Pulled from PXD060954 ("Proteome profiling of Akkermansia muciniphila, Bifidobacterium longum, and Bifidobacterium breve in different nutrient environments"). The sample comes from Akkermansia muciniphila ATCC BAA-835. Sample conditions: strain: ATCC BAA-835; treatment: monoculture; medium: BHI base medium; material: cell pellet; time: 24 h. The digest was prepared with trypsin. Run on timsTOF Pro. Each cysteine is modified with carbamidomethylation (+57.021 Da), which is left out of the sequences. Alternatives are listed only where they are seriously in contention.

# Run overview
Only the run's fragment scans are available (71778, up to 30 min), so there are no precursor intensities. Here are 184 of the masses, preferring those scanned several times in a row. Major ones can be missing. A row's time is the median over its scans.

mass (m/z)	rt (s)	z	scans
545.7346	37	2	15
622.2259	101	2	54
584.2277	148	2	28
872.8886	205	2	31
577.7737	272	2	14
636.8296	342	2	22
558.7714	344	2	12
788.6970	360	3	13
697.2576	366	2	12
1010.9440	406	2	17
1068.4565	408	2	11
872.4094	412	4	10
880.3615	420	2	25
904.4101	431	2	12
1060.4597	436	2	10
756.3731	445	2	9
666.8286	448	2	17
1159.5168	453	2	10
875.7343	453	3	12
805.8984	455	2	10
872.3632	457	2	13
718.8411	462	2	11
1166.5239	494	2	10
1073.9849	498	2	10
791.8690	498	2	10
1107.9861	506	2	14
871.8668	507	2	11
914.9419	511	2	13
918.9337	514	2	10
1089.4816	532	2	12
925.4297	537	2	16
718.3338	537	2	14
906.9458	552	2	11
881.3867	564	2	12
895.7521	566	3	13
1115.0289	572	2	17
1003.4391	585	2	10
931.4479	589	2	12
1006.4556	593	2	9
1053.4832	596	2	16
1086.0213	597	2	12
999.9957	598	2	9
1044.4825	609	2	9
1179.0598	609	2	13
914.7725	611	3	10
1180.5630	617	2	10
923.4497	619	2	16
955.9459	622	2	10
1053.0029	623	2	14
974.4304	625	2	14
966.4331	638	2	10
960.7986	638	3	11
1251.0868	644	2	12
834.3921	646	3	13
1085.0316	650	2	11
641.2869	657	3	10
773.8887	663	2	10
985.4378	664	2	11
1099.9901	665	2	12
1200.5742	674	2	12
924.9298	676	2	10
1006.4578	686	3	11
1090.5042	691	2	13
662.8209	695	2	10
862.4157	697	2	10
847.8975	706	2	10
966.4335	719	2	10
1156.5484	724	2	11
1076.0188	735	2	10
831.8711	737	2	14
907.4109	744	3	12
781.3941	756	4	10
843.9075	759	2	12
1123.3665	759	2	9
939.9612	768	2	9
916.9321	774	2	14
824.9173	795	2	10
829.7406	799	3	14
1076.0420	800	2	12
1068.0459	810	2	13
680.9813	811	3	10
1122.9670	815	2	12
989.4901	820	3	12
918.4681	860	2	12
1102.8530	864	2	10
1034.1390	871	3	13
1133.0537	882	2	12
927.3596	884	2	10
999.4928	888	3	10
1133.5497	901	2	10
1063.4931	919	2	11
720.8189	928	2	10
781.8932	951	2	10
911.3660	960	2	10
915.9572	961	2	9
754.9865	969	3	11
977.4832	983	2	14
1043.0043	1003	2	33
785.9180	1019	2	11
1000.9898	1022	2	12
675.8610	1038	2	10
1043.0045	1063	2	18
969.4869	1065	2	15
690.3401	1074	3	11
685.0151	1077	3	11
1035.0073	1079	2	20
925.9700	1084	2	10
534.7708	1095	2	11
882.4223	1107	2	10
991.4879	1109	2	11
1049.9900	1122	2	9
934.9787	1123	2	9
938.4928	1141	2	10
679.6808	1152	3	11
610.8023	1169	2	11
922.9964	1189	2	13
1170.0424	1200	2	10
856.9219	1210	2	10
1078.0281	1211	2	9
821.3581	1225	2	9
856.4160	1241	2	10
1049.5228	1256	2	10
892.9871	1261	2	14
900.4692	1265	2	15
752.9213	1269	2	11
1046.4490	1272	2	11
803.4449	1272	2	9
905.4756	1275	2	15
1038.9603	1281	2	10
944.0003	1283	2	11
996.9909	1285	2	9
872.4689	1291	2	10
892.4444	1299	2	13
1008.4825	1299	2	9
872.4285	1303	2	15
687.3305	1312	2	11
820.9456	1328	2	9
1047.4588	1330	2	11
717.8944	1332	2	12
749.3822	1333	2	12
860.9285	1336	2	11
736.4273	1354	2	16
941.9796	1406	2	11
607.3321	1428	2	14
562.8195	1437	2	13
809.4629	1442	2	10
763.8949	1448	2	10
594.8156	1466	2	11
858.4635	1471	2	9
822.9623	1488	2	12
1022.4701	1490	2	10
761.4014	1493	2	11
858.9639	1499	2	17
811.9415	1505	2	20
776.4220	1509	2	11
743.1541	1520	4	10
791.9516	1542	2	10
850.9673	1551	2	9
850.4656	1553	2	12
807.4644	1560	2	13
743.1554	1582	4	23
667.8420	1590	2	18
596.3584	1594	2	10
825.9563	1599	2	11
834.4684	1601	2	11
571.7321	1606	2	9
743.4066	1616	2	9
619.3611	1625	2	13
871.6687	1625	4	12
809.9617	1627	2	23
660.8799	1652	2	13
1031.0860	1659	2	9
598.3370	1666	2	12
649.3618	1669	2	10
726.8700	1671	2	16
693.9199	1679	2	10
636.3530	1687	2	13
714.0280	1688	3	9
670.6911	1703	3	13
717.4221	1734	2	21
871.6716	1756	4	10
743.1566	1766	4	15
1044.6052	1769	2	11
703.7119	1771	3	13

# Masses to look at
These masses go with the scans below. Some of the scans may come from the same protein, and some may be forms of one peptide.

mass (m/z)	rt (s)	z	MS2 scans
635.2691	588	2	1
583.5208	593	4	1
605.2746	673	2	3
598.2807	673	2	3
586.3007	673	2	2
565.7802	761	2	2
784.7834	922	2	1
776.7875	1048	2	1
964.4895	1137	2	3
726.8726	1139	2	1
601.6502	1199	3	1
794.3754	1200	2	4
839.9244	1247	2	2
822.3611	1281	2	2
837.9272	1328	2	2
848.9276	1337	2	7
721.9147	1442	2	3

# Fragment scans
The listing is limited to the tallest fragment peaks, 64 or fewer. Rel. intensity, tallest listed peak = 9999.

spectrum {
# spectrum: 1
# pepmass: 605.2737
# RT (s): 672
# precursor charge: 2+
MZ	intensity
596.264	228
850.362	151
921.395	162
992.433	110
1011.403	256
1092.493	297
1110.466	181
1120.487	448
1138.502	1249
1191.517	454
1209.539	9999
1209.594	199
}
Interpretation: VVQVQEEAAQA and a calcium ion in place of two protons (+37.947 Da), position not fixed by the fragments (0.40)
Identified fragments:
precursor-H2O^2+	596.264
b7	850.362
b8	921.395
b9	992.433
y9	1011.403
a10	1092.493
y10	1110.466
b10	1120.487
precursor	1209.539

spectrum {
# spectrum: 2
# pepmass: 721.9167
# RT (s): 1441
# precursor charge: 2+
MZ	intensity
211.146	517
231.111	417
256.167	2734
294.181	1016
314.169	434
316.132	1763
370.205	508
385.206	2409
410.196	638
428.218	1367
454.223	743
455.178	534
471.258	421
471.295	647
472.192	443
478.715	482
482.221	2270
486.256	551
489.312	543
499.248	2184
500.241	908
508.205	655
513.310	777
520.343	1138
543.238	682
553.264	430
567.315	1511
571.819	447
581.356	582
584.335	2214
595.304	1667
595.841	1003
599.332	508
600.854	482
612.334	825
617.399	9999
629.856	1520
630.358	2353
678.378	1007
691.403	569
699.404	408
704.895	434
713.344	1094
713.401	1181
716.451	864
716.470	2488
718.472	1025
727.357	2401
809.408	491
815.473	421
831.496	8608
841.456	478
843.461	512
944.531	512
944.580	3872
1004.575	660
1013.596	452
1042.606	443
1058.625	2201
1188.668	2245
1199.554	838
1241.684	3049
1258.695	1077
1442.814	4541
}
Interpretation: AIAENLDVPLIFK (0.99)
Identified fragments:
b3	256.167
y2	294.181
int. IAE	314.169
b4	385.206
a5	471.258
int. PLIF	471.295
b5-NH3	482.221
b5	499.248
y4	520.343
a6	584.335
b6-NH3	595.304
b6	612.334
y5	617.399
y11^2+	629.856
y11^2+ iso1	630.358
precursor-NH3^2+	713.401
y6	716.470
b7	727.357
b8-NH3	809.408
y7	831.496
y8	944.580
y9	1058.625
y11-NH3	1241.684
y11	1258.695
precursor	1442.814

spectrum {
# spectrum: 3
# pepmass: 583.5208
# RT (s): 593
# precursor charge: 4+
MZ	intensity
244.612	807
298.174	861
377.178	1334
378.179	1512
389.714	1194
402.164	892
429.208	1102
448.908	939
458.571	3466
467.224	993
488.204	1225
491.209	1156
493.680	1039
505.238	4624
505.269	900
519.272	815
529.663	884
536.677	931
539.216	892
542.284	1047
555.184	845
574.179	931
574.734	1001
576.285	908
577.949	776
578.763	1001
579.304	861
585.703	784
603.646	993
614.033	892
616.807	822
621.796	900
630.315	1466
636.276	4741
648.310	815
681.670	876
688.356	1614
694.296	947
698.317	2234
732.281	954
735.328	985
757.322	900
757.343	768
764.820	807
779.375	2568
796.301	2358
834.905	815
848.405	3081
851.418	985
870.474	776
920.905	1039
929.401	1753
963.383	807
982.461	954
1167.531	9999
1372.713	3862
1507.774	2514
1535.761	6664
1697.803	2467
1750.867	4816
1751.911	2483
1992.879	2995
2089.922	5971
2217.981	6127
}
Interpretation: LGAPHGASQSRPVNYCMQDSR (0.90)
Identified fragments:
y4-NH3^2+	244.612
y3	377.178
y4-NH3	488.204
y4	505.238
y5	636.276
y6	796.301
b16^2+	848.405
b14	1372.713
a15	1507.774
b15	1535.761
y17	1992.879
y18	2089.922
y20	2217.981

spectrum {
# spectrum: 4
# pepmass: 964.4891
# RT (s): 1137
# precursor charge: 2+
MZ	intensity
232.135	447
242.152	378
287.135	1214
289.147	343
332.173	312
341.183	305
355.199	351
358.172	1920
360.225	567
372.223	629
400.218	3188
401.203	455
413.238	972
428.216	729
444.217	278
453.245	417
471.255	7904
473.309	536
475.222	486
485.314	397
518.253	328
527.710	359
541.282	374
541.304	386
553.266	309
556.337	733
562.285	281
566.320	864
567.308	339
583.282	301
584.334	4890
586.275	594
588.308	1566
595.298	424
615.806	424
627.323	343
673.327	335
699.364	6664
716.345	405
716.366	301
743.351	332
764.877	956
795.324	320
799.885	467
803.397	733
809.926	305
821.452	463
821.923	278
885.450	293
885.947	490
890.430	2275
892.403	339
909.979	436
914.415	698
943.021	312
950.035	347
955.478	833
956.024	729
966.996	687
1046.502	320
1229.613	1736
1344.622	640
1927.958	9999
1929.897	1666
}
Interpretation: SAQIALDPELSSQLGDAGR (0.99)
Identified fragments:
b3	287.135
a4	372.223
b4	400.218
int. IALD	413.238
b5-H2O	453.245
b5	471.255
y5	475.222
b6-NH3	567.308
b6	584.334
y6	588.308
b7	699.364
y7	716.366
y15^2+	764.877
y8	803.397
y17^2+	885.450
y17^2+ iso1	885.947
y9	890.430
precursor-H2O^2+	955.478
y12	1229.613
y13	1344.622
precursor	1927.958

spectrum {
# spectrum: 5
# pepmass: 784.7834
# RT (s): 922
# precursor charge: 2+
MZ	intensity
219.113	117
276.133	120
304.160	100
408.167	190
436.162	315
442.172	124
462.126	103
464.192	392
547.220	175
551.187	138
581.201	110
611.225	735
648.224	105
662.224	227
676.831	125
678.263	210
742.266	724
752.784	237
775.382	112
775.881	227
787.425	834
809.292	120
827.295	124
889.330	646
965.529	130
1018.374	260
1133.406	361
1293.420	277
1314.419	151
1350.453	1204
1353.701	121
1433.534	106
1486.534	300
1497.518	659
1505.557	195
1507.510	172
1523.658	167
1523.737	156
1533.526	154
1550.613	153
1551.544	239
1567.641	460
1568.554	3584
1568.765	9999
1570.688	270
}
Interpretation: AFGCDEFMM[Oxidation]CER (0.98)
Identified fragments:
b2	219.113
b3	276.133
y2	304.160
a4	408.167
b4	436.162
int. GCDE	462.126
y3	464.192
b5	551.187
y4	611.225
b6-H2O	662.224
y5-CH4SO	678.263
y5	742.266
precursor-CH4SO^2+	752.784
b7-H2O	809.292
b7	827.295
y6	889.330
y7	1018.374
y8	1133.406
y9	1293.420
y10	1350.453
y11	1497.518
precursor	1568.554

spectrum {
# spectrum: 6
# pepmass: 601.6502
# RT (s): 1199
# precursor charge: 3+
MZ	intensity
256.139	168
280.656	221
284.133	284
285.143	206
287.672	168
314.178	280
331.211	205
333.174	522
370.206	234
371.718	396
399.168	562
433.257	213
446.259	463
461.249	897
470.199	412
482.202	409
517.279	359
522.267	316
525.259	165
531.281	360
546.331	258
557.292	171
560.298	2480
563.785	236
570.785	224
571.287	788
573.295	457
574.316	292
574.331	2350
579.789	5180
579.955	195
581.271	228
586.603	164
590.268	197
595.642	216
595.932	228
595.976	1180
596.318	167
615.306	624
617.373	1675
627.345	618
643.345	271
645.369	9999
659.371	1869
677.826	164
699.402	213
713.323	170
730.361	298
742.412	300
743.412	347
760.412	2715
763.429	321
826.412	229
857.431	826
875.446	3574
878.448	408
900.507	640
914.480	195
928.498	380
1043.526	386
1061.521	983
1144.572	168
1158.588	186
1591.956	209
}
Interpretation: KGQFLAPWDTVNIGEK (0.99)
Identified fragments:
y5^2+	280.656
b5^2+	287.672
b3	314.178
y3	333.174
b7^2+	371.718
int. PWD	399.168
a4	433.257
y4	446.259
b4	461.249
int. APWD	470.199
b9^2+	522.267
y5	560.298
b10-H2O^2+	563.785
y10-H2O^2+	570.785
y10-NH3^2+	571.287
b5	574.331
y10^2+	579.789
precursor-H2O^3+	595.642
precursor-NH3^3+	595.976
y11^2+	615.306
a6	617.373
b6	645.369
y6	659.371
int. PWDTVN	713.323
b7	742.412
y7	760.412
y8-H2O	857.431
y8	875.446
a8	900.507
b8	928.498
b9	1043.526
y9	1061.521
b10	1144.572
y10	1158.588

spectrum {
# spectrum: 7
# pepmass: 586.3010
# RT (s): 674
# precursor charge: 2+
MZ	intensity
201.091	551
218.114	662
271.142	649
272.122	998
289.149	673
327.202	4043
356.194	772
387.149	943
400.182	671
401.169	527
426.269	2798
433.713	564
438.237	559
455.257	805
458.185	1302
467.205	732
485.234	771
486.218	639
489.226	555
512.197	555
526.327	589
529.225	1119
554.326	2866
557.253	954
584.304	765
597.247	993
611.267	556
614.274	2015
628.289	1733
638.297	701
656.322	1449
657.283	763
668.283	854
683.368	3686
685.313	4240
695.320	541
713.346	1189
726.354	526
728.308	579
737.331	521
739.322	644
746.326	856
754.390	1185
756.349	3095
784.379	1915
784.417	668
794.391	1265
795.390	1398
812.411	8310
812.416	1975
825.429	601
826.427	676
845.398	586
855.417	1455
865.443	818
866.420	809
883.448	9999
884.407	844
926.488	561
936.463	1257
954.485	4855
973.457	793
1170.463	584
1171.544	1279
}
Interpretation: VVQVQEEAAQA (0.99)
Identified fragments:
y2	218.114
y3-NH3	272.122
y3	289.149
b3	327.202
int. QVQ	356.194
int. QEE	387.149
int. EAAQ	400.182
b4	426.269
int. VQVQ	455.257
int. QEEA	458.185
int. QVQE	485.234
int. VQEE	486.218
y5	489.226
b5	554.326
b6	683.368
y7	746.326
a7	784.417
b7-NH3	795.390
b7	812.416
y8	845.398
b8-H2O	865.443
b8-NH3	866.420
b8	883.448
a9	926.488
b9	954.485
y9	973.457

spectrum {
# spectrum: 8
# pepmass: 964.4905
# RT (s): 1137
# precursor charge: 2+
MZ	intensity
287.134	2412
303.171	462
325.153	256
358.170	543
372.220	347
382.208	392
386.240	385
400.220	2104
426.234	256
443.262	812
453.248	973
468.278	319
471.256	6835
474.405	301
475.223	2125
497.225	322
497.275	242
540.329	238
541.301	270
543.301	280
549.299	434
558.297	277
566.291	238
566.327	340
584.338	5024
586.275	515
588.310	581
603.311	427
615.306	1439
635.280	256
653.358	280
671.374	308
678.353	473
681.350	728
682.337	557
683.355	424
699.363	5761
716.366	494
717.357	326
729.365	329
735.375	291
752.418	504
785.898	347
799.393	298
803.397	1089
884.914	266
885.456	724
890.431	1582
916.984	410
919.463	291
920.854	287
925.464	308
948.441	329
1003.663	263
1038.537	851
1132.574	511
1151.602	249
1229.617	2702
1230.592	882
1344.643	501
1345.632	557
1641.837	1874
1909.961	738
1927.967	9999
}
Same precursor as scan 4 and at about the same time. Recurring here: that scan's y5, y6, y7, y8, y9, y12, y13 and y17^2+.
Interpretation: SAQIALDPELSSQLGDAGR (0.99)
Identified fragments:
b3	287.134
b4-H2O	382.208
b4	400.220
a5	443.262
b5-H2O	453.248
b5	471.256
y5	475.223
b6-H2O	566.327
b6	584.338
y6	588.310
y12^2+	615.306
a7	671.374
b7-H2O	681.350
b7-NH3	682.337
b7	699.363
y7	716.366
y14^2+	729.365
y8	803.397
y17^2+	885.456
y9	890.431
b9	925.464
b10	1038.537
y11	1132.574
y12	1229.617
y13	1344.643
y16	1641.837
precursor	1927.967

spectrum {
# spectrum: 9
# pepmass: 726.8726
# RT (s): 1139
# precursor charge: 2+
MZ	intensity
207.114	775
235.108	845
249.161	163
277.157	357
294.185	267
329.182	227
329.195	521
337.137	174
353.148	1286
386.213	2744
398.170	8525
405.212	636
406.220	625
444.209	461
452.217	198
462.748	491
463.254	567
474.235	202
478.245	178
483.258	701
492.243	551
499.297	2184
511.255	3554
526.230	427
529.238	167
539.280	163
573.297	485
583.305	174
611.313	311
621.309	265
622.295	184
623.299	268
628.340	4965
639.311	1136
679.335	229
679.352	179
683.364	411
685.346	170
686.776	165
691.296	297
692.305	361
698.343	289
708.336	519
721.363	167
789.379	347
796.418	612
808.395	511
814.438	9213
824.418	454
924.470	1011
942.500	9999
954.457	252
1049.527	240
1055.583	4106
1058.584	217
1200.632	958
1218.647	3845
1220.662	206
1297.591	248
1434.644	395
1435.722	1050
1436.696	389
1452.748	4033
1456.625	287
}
Interpretation: SFYIQSVEIGGPR (0.99)
Identified fragments:
a2	207.114
b2	235.108
int. IQS	329.182
y3	329.195
y4	386.213
b3	398.170
int. YIQ	405.212
int. QSVE	444.209
y9-H2O^2+	462.748
y9-H2O^2+ iso1	463.254
a4	483.258
int. YIQS	492.243
y5	499.297
b4	511.255
y6-NH3	611.313
b5-H2O	621.309
b5-NH3	622.295
y6	628.340
b5	639.311
y12^2+	683.364
b6-H2O	708.336
b7-NH3	808.395
y8	814.438
y9	942.500
b8	954.457
b9-H2O	1049.527
y10	1055.583
y11-H2O	1200.632
y11	1218.647
precursor	1452.748

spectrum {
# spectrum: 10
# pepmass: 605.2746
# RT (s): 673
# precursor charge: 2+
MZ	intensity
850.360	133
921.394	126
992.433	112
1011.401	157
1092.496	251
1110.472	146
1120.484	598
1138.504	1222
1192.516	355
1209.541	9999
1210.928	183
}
Interpretation: VVQVQEEAAQA with a calcium ion in place of two protons (+37.947 Da) (unlocalised) (0.40)
Identified fragments:
b7	850.360
b8	921.394
b9	992.433
y9	1011.401
a10	1092.496
y10	1110.472
b10	1120.484
precursor	1209.541

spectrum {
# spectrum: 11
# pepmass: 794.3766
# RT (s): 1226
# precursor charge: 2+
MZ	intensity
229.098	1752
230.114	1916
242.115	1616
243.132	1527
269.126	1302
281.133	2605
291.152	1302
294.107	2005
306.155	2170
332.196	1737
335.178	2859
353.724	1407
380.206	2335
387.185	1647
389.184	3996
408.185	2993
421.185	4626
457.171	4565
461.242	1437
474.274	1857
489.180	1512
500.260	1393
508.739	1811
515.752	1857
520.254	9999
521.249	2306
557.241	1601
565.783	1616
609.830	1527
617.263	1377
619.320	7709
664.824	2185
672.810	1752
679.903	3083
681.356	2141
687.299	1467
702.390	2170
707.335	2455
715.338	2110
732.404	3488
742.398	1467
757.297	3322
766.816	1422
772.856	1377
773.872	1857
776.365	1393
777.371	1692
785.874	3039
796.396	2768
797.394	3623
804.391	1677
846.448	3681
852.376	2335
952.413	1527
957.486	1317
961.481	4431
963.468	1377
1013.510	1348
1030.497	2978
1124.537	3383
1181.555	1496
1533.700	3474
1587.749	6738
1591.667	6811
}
Interpretation: GTTFGYN[Deamidated]NLVVDMR (0.99)
Identified fragments:
b3-H2O	242.115
y2	306.155
b4-H2O	389.184
y3	421.185
y4	520.254
y5	619.320
y11^2+	664.824
y12^2+	715.338
y6	732.404
y7	846.448
b9-NH3	952.413
y8	961.481
y9	1124.537
y10	1181.555
precursor	1587.749

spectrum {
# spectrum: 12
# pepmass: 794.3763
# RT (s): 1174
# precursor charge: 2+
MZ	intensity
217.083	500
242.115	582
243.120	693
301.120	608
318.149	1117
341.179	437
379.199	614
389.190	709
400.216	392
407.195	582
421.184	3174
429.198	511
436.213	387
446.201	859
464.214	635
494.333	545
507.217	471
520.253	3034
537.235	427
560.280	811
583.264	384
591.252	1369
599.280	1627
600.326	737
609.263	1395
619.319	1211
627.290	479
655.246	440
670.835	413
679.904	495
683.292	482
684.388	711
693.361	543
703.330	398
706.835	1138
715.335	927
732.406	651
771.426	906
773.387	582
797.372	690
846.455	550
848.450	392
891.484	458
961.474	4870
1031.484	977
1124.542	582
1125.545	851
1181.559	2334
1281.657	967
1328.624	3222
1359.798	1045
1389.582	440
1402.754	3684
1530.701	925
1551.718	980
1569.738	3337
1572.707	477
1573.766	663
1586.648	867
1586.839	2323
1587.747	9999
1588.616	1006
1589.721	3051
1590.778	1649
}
Same precursor as scan 11. Recurring here: that scan's y4, y5, y6, y7, y8, y9, y10 and y12^2+.
Interpretation: GTTFGYN[Deamidated]NLVVDMR (0.90) / GTTFGYNN[Deamidated]LVVDMR (0.05)
The peaks do not settle the modification site.
Identified fragments for the leading candidate:
b3-H2O	242.115
a4	379.199
b4	407.195
y3	421.184
b5-H2O	446.201
b5	464.214
y4	520.253
b6-H2O	609.263
y5	619.319
y12-NH3^2+	706.835
y12^2+	715.335
y6	732.406
y7	846.455
y8	961.474
y9	1124.542
y10	1181.559
y11	1328.624
y13	1530.701
precursor	1587.747

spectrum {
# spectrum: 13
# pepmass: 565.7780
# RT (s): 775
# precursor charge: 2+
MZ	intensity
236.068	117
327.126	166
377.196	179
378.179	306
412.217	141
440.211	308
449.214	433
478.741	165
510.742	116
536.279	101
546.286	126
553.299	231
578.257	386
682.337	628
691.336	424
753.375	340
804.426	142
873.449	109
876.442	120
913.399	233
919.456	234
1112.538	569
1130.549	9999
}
Interpretation: QT[Dehydrated]DLLEACAK (0.85)
Identified fragments:
b3	327.126
y3	378.179
a4	412.217
b4	440.211
y4	449.214
b5	553.299
y5	578.257
b6	682.337
y6	691.336
b7	753.375
y7	804.426
b8	913.399
y8	919.456
precursor	1130.549

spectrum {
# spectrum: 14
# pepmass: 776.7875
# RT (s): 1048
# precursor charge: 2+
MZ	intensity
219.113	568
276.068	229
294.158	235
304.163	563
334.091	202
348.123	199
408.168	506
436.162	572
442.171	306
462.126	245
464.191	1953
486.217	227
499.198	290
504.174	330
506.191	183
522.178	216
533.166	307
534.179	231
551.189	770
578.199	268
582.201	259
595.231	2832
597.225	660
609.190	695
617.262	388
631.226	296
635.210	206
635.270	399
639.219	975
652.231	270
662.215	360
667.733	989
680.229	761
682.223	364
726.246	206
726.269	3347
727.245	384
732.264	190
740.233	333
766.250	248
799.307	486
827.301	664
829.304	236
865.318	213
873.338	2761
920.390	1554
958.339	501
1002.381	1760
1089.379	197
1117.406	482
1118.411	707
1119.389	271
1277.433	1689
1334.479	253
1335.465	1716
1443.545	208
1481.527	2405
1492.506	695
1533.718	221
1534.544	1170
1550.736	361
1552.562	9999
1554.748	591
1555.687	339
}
Compared with scan 5, this peptide measures about 15.99 Da lighter. Recurring here: that scan's b2, b4, b5, b7, y2 and y3. Shifted by that mass: scan 5's y4 to 595.231, y5 to 726.269, y6 to 873.338, y7 to 1002.381, y8 to 1117.406.
Interpretation: AFGCDEFMMCER (0.99)
Identified fragments:
b2	219.113
y2	304.163
a4	408.168
b4	436.162
int. GCDE	462.126
y3	464.191
b5	551.189
y4-NH3	578.199
y4	595.231
y9^2+	639.219
b6-H2O	662.215
y10^2+	667.733
b6	680.229
y5	726.269
y11-H2O^2+	732.264
a7	799.307
b7	827.301
y6	873.338
b8	958.339
y7	1002.381
b9	1089.379
y8	1117.406
y9	1277.433
y11	1481.527
precursor	1552.562

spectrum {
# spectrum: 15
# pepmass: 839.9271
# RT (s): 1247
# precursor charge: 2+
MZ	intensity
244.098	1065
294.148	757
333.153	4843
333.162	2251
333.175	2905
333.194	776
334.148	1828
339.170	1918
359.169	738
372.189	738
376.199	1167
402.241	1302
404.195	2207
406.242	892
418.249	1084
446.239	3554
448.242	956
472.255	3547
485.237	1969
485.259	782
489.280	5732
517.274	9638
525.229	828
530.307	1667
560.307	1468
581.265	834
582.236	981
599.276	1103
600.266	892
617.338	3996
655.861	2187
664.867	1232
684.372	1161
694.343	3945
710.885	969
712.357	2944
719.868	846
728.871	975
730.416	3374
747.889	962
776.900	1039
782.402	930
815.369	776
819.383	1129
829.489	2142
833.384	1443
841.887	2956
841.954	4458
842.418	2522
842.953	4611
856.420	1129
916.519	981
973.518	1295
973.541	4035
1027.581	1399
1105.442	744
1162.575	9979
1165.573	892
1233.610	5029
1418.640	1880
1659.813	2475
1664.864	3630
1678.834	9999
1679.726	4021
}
Interpretation: GQFLAPW[Trp->Kynurenin]DTVNIGEK (0.35)
Identified fragments:
b3	333.153
y3	333.175
int. APW[Trp->Kynurenin]	359.169
b4	446.239
int. LAPW[Trp->Kynurenin]	472.255
a5	489.280
b5	517.274
y5	560.307
y10	1162.575
b11	1233.610
precursor	1678.834

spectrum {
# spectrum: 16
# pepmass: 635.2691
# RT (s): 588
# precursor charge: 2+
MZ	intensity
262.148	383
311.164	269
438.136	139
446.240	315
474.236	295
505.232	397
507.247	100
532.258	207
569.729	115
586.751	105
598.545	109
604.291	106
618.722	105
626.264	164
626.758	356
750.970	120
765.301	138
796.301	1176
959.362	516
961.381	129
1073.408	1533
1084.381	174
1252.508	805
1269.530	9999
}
Against scan 3, this peptide measures about 1061.53 Da lighter. Recurring here: scan 3's y4 and y6. Shifted by that mass: that scan's b15 to 474.236 (b4 here).
Interpretation: PVNYCMQDSR (0.99)
Identified fragments:
y2	262.148
b3	311.164
a4	446.240
b4	474.236
y4	505.232
precursor-H2O^2+	626.264
precursor-NH3^2+	626.758
b6	765.301
y6	796.301
y7	959.362
y8	1073.408
precursor	1269.530

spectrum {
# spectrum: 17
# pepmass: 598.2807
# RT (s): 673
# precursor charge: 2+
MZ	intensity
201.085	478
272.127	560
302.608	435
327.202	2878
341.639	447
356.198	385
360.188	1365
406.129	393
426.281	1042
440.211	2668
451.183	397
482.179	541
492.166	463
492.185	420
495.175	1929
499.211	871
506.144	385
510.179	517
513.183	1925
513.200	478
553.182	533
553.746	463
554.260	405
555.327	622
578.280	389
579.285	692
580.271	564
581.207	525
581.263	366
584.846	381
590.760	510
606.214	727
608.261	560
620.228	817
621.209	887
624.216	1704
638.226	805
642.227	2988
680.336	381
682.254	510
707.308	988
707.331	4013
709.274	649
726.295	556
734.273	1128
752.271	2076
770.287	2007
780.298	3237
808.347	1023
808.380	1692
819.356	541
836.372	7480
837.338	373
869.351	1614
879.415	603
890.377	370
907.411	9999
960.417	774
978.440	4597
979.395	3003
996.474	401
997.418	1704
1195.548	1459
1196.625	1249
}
Against scan 7, the neutral mass is about 23.96 Da heavier. The peaks in common include scan 7's b3. Shifted by that mass: that scan's b7 to 836.372, b8 to 907.411, b9 to 978.440, y5 to 513.183, y7 to 770.287.
Interpretation: VVQVQEEAAQA, carrying an aluminium ion in place of three protons (+23.958 Da) at an undetermined site (0.90)
Identified fragments:
y2-NH3	201.085
y3-NH3	272.127
b3	327.202
y4	360.188
y5-H2O	495.175
int. VQEE[Cation:Al]	510.179
y5	513.183
y6-H2O	624.216
y6	642.227
y7-H2O	752.271
y7	770.287
a7	808.380
b7-NH3	819.356
b7	836.372
y8	869.351
a8	879.415
b8-NH3	890.377
b8	907.411
b9	978.440
y9-H2O	979.395
y9	997.418
precursor	1195.548

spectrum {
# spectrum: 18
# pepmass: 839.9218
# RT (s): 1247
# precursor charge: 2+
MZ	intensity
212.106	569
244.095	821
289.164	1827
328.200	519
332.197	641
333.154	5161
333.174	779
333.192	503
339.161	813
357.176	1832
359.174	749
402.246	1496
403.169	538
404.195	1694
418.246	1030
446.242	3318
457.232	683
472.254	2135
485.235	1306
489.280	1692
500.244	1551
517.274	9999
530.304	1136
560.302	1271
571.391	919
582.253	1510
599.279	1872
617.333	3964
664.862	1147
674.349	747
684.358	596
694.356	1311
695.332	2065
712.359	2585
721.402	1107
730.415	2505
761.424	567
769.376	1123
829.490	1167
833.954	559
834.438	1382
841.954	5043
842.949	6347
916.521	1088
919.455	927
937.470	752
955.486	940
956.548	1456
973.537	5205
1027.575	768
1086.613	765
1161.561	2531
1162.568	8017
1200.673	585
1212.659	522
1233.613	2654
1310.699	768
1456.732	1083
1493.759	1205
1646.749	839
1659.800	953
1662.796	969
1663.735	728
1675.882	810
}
Interpretation: GQFLAPW[Trp->Kynurenin]DTVNIGEK (0.85)
Identified fragments:
int. FLA	332.197
b3	333.154
y3	333.174
a4	418.246
b4	446.242
int. LAPW[Trp->Kynurenin]	472.254
a5	489.280
b5-NH3	500.244
b5	517.274
y5	560.302
y10	1162.568
y13	1493.759

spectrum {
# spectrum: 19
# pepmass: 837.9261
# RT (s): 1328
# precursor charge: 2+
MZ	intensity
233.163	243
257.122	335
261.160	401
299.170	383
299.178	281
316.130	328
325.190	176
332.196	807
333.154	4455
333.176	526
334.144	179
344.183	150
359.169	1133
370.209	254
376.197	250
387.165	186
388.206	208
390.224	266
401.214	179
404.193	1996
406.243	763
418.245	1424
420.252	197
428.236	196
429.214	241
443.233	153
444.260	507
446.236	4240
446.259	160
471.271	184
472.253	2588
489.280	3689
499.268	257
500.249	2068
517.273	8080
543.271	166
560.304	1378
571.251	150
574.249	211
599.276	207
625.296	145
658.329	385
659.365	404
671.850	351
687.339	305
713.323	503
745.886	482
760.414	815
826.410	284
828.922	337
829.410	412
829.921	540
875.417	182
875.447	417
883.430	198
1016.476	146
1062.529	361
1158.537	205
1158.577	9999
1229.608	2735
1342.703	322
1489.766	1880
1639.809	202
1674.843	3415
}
Relative to scan 18, this peptide measures about 3.99 Da lighter. Recurring here: that scan's b3, b4, b5, y3 and y5. Moved by the same mass: that scan's y10 to 1158.577, y13 to 1489.766.
Interpretation: GQFLAPWDTVNIGEK (0.99)
Identified fragments:
int. FL-CO	233.163
int. FL	261.160
b3-NH3	316.130
int. FLA	332.196
b3	333.154
y3	333.176
a4	418.245
b4-H2O	428.236
b4-NH3	429.214
b4	446.236
y4	446.259
a5	489.280
b5-H2O	499.268
b5-NH3	500.249
b5	517.273
y5-NH3	543.271
y5	560.304
int. PWDTV	599.276
y6	659.365
y12^2+	671.850
int. PWDTVN	713.323
y7	760.414
precursor-H2O^2+	828.922
precursor-NH3^2+	829.410
y8	875.447
b9	1016.476
y10	1158.577
b11	1229.608
y13	1489.766
precursor	1674.843

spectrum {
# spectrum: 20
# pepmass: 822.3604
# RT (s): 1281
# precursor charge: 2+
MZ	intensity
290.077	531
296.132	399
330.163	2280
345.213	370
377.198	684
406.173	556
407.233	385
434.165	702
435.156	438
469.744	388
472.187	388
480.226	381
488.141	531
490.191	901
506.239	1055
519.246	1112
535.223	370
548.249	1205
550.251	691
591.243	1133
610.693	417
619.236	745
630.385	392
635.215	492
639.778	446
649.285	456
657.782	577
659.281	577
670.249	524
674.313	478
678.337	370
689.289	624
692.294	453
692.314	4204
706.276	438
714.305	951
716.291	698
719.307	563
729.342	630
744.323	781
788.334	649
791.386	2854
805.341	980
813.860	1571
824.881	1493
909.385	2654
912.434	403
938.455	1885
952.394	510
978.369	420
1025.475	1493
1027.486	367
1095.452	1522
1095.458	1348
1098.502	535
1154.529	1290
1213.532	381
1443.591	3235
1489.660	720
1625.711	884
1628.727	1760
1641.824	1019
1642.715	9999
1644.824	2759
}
Interpretation: SLECESFVWEMAR (0.99)
Identified fragments:
b3	330.163
y3	377.198
b4-H2O	472.187
b4	490.191
y4	506.239
a5	591.243
b5	619.236
y10^2+	657.782
y5-H2O	674.313
y5	692.314
b6	706.276
y6	791.386
precursor-NH3^2+	813.860
y7	938.455
b8	952.394
y8	1025.475
y9	1154.529
y11	1443.591

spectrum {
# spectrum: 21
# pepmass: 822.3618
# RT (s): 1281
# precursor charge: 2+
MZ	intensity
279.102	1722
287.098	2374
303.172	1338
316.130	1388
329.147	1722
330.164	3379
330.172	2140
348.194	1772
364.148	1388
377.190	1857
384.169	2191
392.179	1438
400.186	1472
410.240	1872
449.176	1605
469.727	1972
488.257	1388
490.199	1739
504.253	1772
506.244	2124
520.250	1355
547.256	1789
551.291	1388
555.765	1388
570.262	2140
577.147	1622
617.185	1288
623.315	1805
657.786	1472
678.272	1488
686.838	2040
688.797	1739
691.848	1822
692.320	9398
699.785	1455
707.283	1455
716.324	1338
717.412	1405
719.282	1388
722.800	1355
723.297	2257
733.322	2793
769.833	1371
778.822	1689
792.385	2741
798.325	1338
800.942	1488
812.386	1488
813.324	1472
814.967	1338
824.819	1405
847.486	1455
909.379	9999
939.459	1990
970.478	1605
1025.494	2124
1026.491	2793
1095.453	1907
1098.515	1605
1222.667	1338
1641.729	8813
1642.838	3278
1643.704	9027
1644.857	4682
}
The same precursor as scan 20 and at about the same time. The peaks in common include that scan's b3, b4, y3, y4, y5, y8 and y10^2+.
Interpretation: SLECESFVWEMAR (0.99)
Identified fragments:
b3	330.164
y3	377.190
y7^2+	469.727
b4	490.199
y4	506.244
y10^2+	657.786
y5	692.320
y12-H2O^2+	769.833
y8	1025.494

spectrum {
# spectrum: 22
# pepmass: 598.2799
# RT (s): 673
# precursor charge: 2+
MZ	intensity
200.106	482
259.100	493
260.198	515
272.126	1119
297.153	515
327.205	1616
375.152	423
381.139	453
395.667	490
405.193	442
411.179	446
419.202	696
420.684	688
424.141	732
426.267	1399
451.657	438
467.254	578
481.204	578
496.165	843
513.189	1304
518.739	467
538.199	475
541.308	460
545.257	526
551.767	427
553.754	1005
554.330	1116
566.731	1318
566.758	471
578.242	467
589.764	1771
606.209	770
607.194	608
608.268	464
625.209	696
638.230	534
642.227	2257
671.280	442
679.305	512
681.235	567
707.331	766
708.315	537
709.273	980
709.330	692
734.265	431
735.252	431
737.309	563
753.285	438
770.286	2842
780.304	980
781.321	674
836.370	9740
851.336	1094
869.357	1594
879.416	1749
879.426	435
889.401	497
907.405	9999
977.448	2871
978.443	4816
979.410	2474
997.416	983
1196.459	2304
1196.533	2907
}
The same precursor as scan 17 and at about the same time. Shared peaks include scan 17's b7, b8, b9, y5, y6, y7, y8 and y9.
Interpretation: VVQVQEEAAQA, carrying an aluminium ion in place of three protons (+23.958 Da) at an undetermined site (0.90)
Identified fragments:
y3-NH3	272.126
b3	327.205
int. E[Cation:Al]AAQ	424.141
b4	426.267
y5-NH3	496.165
y5	513.189
b5	554.330
precursor-NH3^2+	589.764
y6-NH3	625.209
y6	642.227
y7	770.286
b7	836.370
y8-H2O	851.336
y8	869.357
a8	879.416
b8-H2O	889.401
b8	907.405
b9	978.443
y9-H2O	979.410
y9	997.416

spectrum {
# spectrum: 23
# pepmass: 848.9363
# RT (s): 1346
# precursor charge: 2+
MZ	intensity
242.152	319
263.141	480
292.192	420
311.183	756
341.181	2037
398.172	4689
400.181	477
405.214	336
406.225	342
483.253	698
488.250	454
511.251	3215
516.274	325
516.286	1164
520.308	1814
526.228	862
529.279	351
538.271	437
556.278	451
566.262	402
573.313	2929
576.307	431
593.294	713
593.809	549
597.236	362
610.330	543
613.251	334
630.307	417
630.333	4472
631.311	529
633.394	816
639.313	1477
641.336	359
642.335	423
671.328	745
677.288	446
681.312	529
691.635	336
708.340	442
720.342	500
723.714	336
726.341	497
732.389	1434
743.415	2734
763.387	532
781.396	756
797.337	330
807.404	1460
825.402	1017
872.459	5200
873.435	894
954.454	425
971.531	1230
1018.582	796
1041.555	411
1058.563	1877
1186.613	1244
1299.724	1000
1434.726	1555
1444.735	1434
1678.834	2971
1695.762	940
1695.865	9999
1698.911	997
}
Against scan 9, this peptide measures about 244.13 Da heavier. The peaks in common include scan 9's b3, b4, b5 and b8. Moved by the same mass: that scan's y3 to 573.313 (y5 here), y4 to 630.333 (y6 here), y5 to 743.415 (y7 here), y6 to 872.459 (y8 here), y8 to 1058.563 (y10 here).
Interpretation: SFYIQSVEIGGPRPF (0.99)
Identified fragments:
y2	263.141
int. GPR	311.183
b3	398.172
int. YIQ	405.214
b4	511.251
y4	516.286
y5-NH3	556.278
y5	573.313
y11^2+	593.809
y6	630.333
b5	639.313
b6-H2O	708.340
b6	726.341
y7	743.415
b7-H2O	807.404
b7	825.402
y8	872.459
b8	954.454
y9	971.531
y10-NH3	1041.555
y10	1058.563
y11	1186.613
y12	1299.724
b13	1434.726
y13-H2O	1444.735

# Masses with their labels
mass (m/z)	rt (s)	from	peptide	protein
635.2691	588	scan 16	PVNYCMQDSR	TPM domain-containing protein (B2UQW4)
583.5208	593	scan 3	LGAPHGASQSRPVNYCMQDSR	TPM domain-containing protein (B2UQW4)
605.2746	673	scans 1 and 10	VVQVQEEAAQA and a calcium ion in place of two protons (+37.947 Da), position not fixed by the fragments (only a guess)	Uncharacterized protein (B2UMZ5), if the peptide is right
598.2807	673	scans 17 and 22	VVQVQEEAAQA plus an aluminium ion in place of three protons (+23.958 Da), site not determined	Uncharacterized protein (B2UMZ5)
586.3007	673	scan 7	VVQVQEEAAQA	Uncharacterized protein (B2UMZ5)
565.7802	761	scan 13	QT[Dehydrated]DLLEACAK	3-deoxy-8-phosphooctulonate synthase (B2UPX8)
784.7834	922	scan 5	AFGCDEFMM[Oxidation]CER	3-deoxy-8-phosphooctulonate synthase (B2UPX8)
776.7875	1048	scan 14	AFGCDEFMMCER	3-deoxy-8-phosphooctulonate synthase (B2UPX8)
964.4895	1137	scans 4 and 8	SAQIALDPELSSQLGDAGR	TPM domain-containing protein (B2UQW4)
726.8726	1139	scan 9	SFYIQSVEIGGPR	3-deoxy-8-phosphooctulonate synthase (B2UPX8)
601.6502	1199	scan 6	KGQFLAPWDTVNIGEK	3-deoxy-8-phosphooctulonate synthase (B2UPX8)
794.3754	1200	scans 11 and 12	GTTFGYN[Deamidated]NLVVDMR	3-deoxy-8-phosphooctulonate synthase (B2UPX8)
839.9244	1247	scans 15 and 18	GQFLAPW[Trp->Kynurenin]DTVNIGEK	3-deoxy-8-phosphooctulonate synthase (B2UPX8)
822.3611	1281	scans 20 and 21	SLECESFVWEMAR	3-deoxy-8-phosphooctulonate synthase (B2UPX8)
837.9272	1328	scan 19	GQFLAPWDTVNIGEK	3-deoxy-8-phosphooctulonate synthase (B2UPX8)
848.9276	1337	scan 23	SFYIQSVEIGGPRPF	3-deoxy-8-phosphooctulonate synthase (B2UPX8)
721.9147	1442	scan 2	AIAENLDVPLIFK	3-deoxy-8-phosphooctulonate synthase (B2UPX8)

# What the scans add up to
- Scans 2, 5, 6, 9, 11, 12, 13, 14, 18, 19, 20, 21 and 23: 9 peptides of 3-deoxy-8-phosphooctulonate synthase (Amuc_0676, B2UPX8). These scans cover residues 2-16, 23-35, 39-51, 117-126, 135-150 and 153-178 of its 271 residues. Scan 15 may belong here too.
- Scans 3, 4, 8 and 16: 3 peptides of TPM domain-containing protein (Amuc_1023, B2UQW4). These scans cover residues 171-189 and 314-334 of its 352 residues.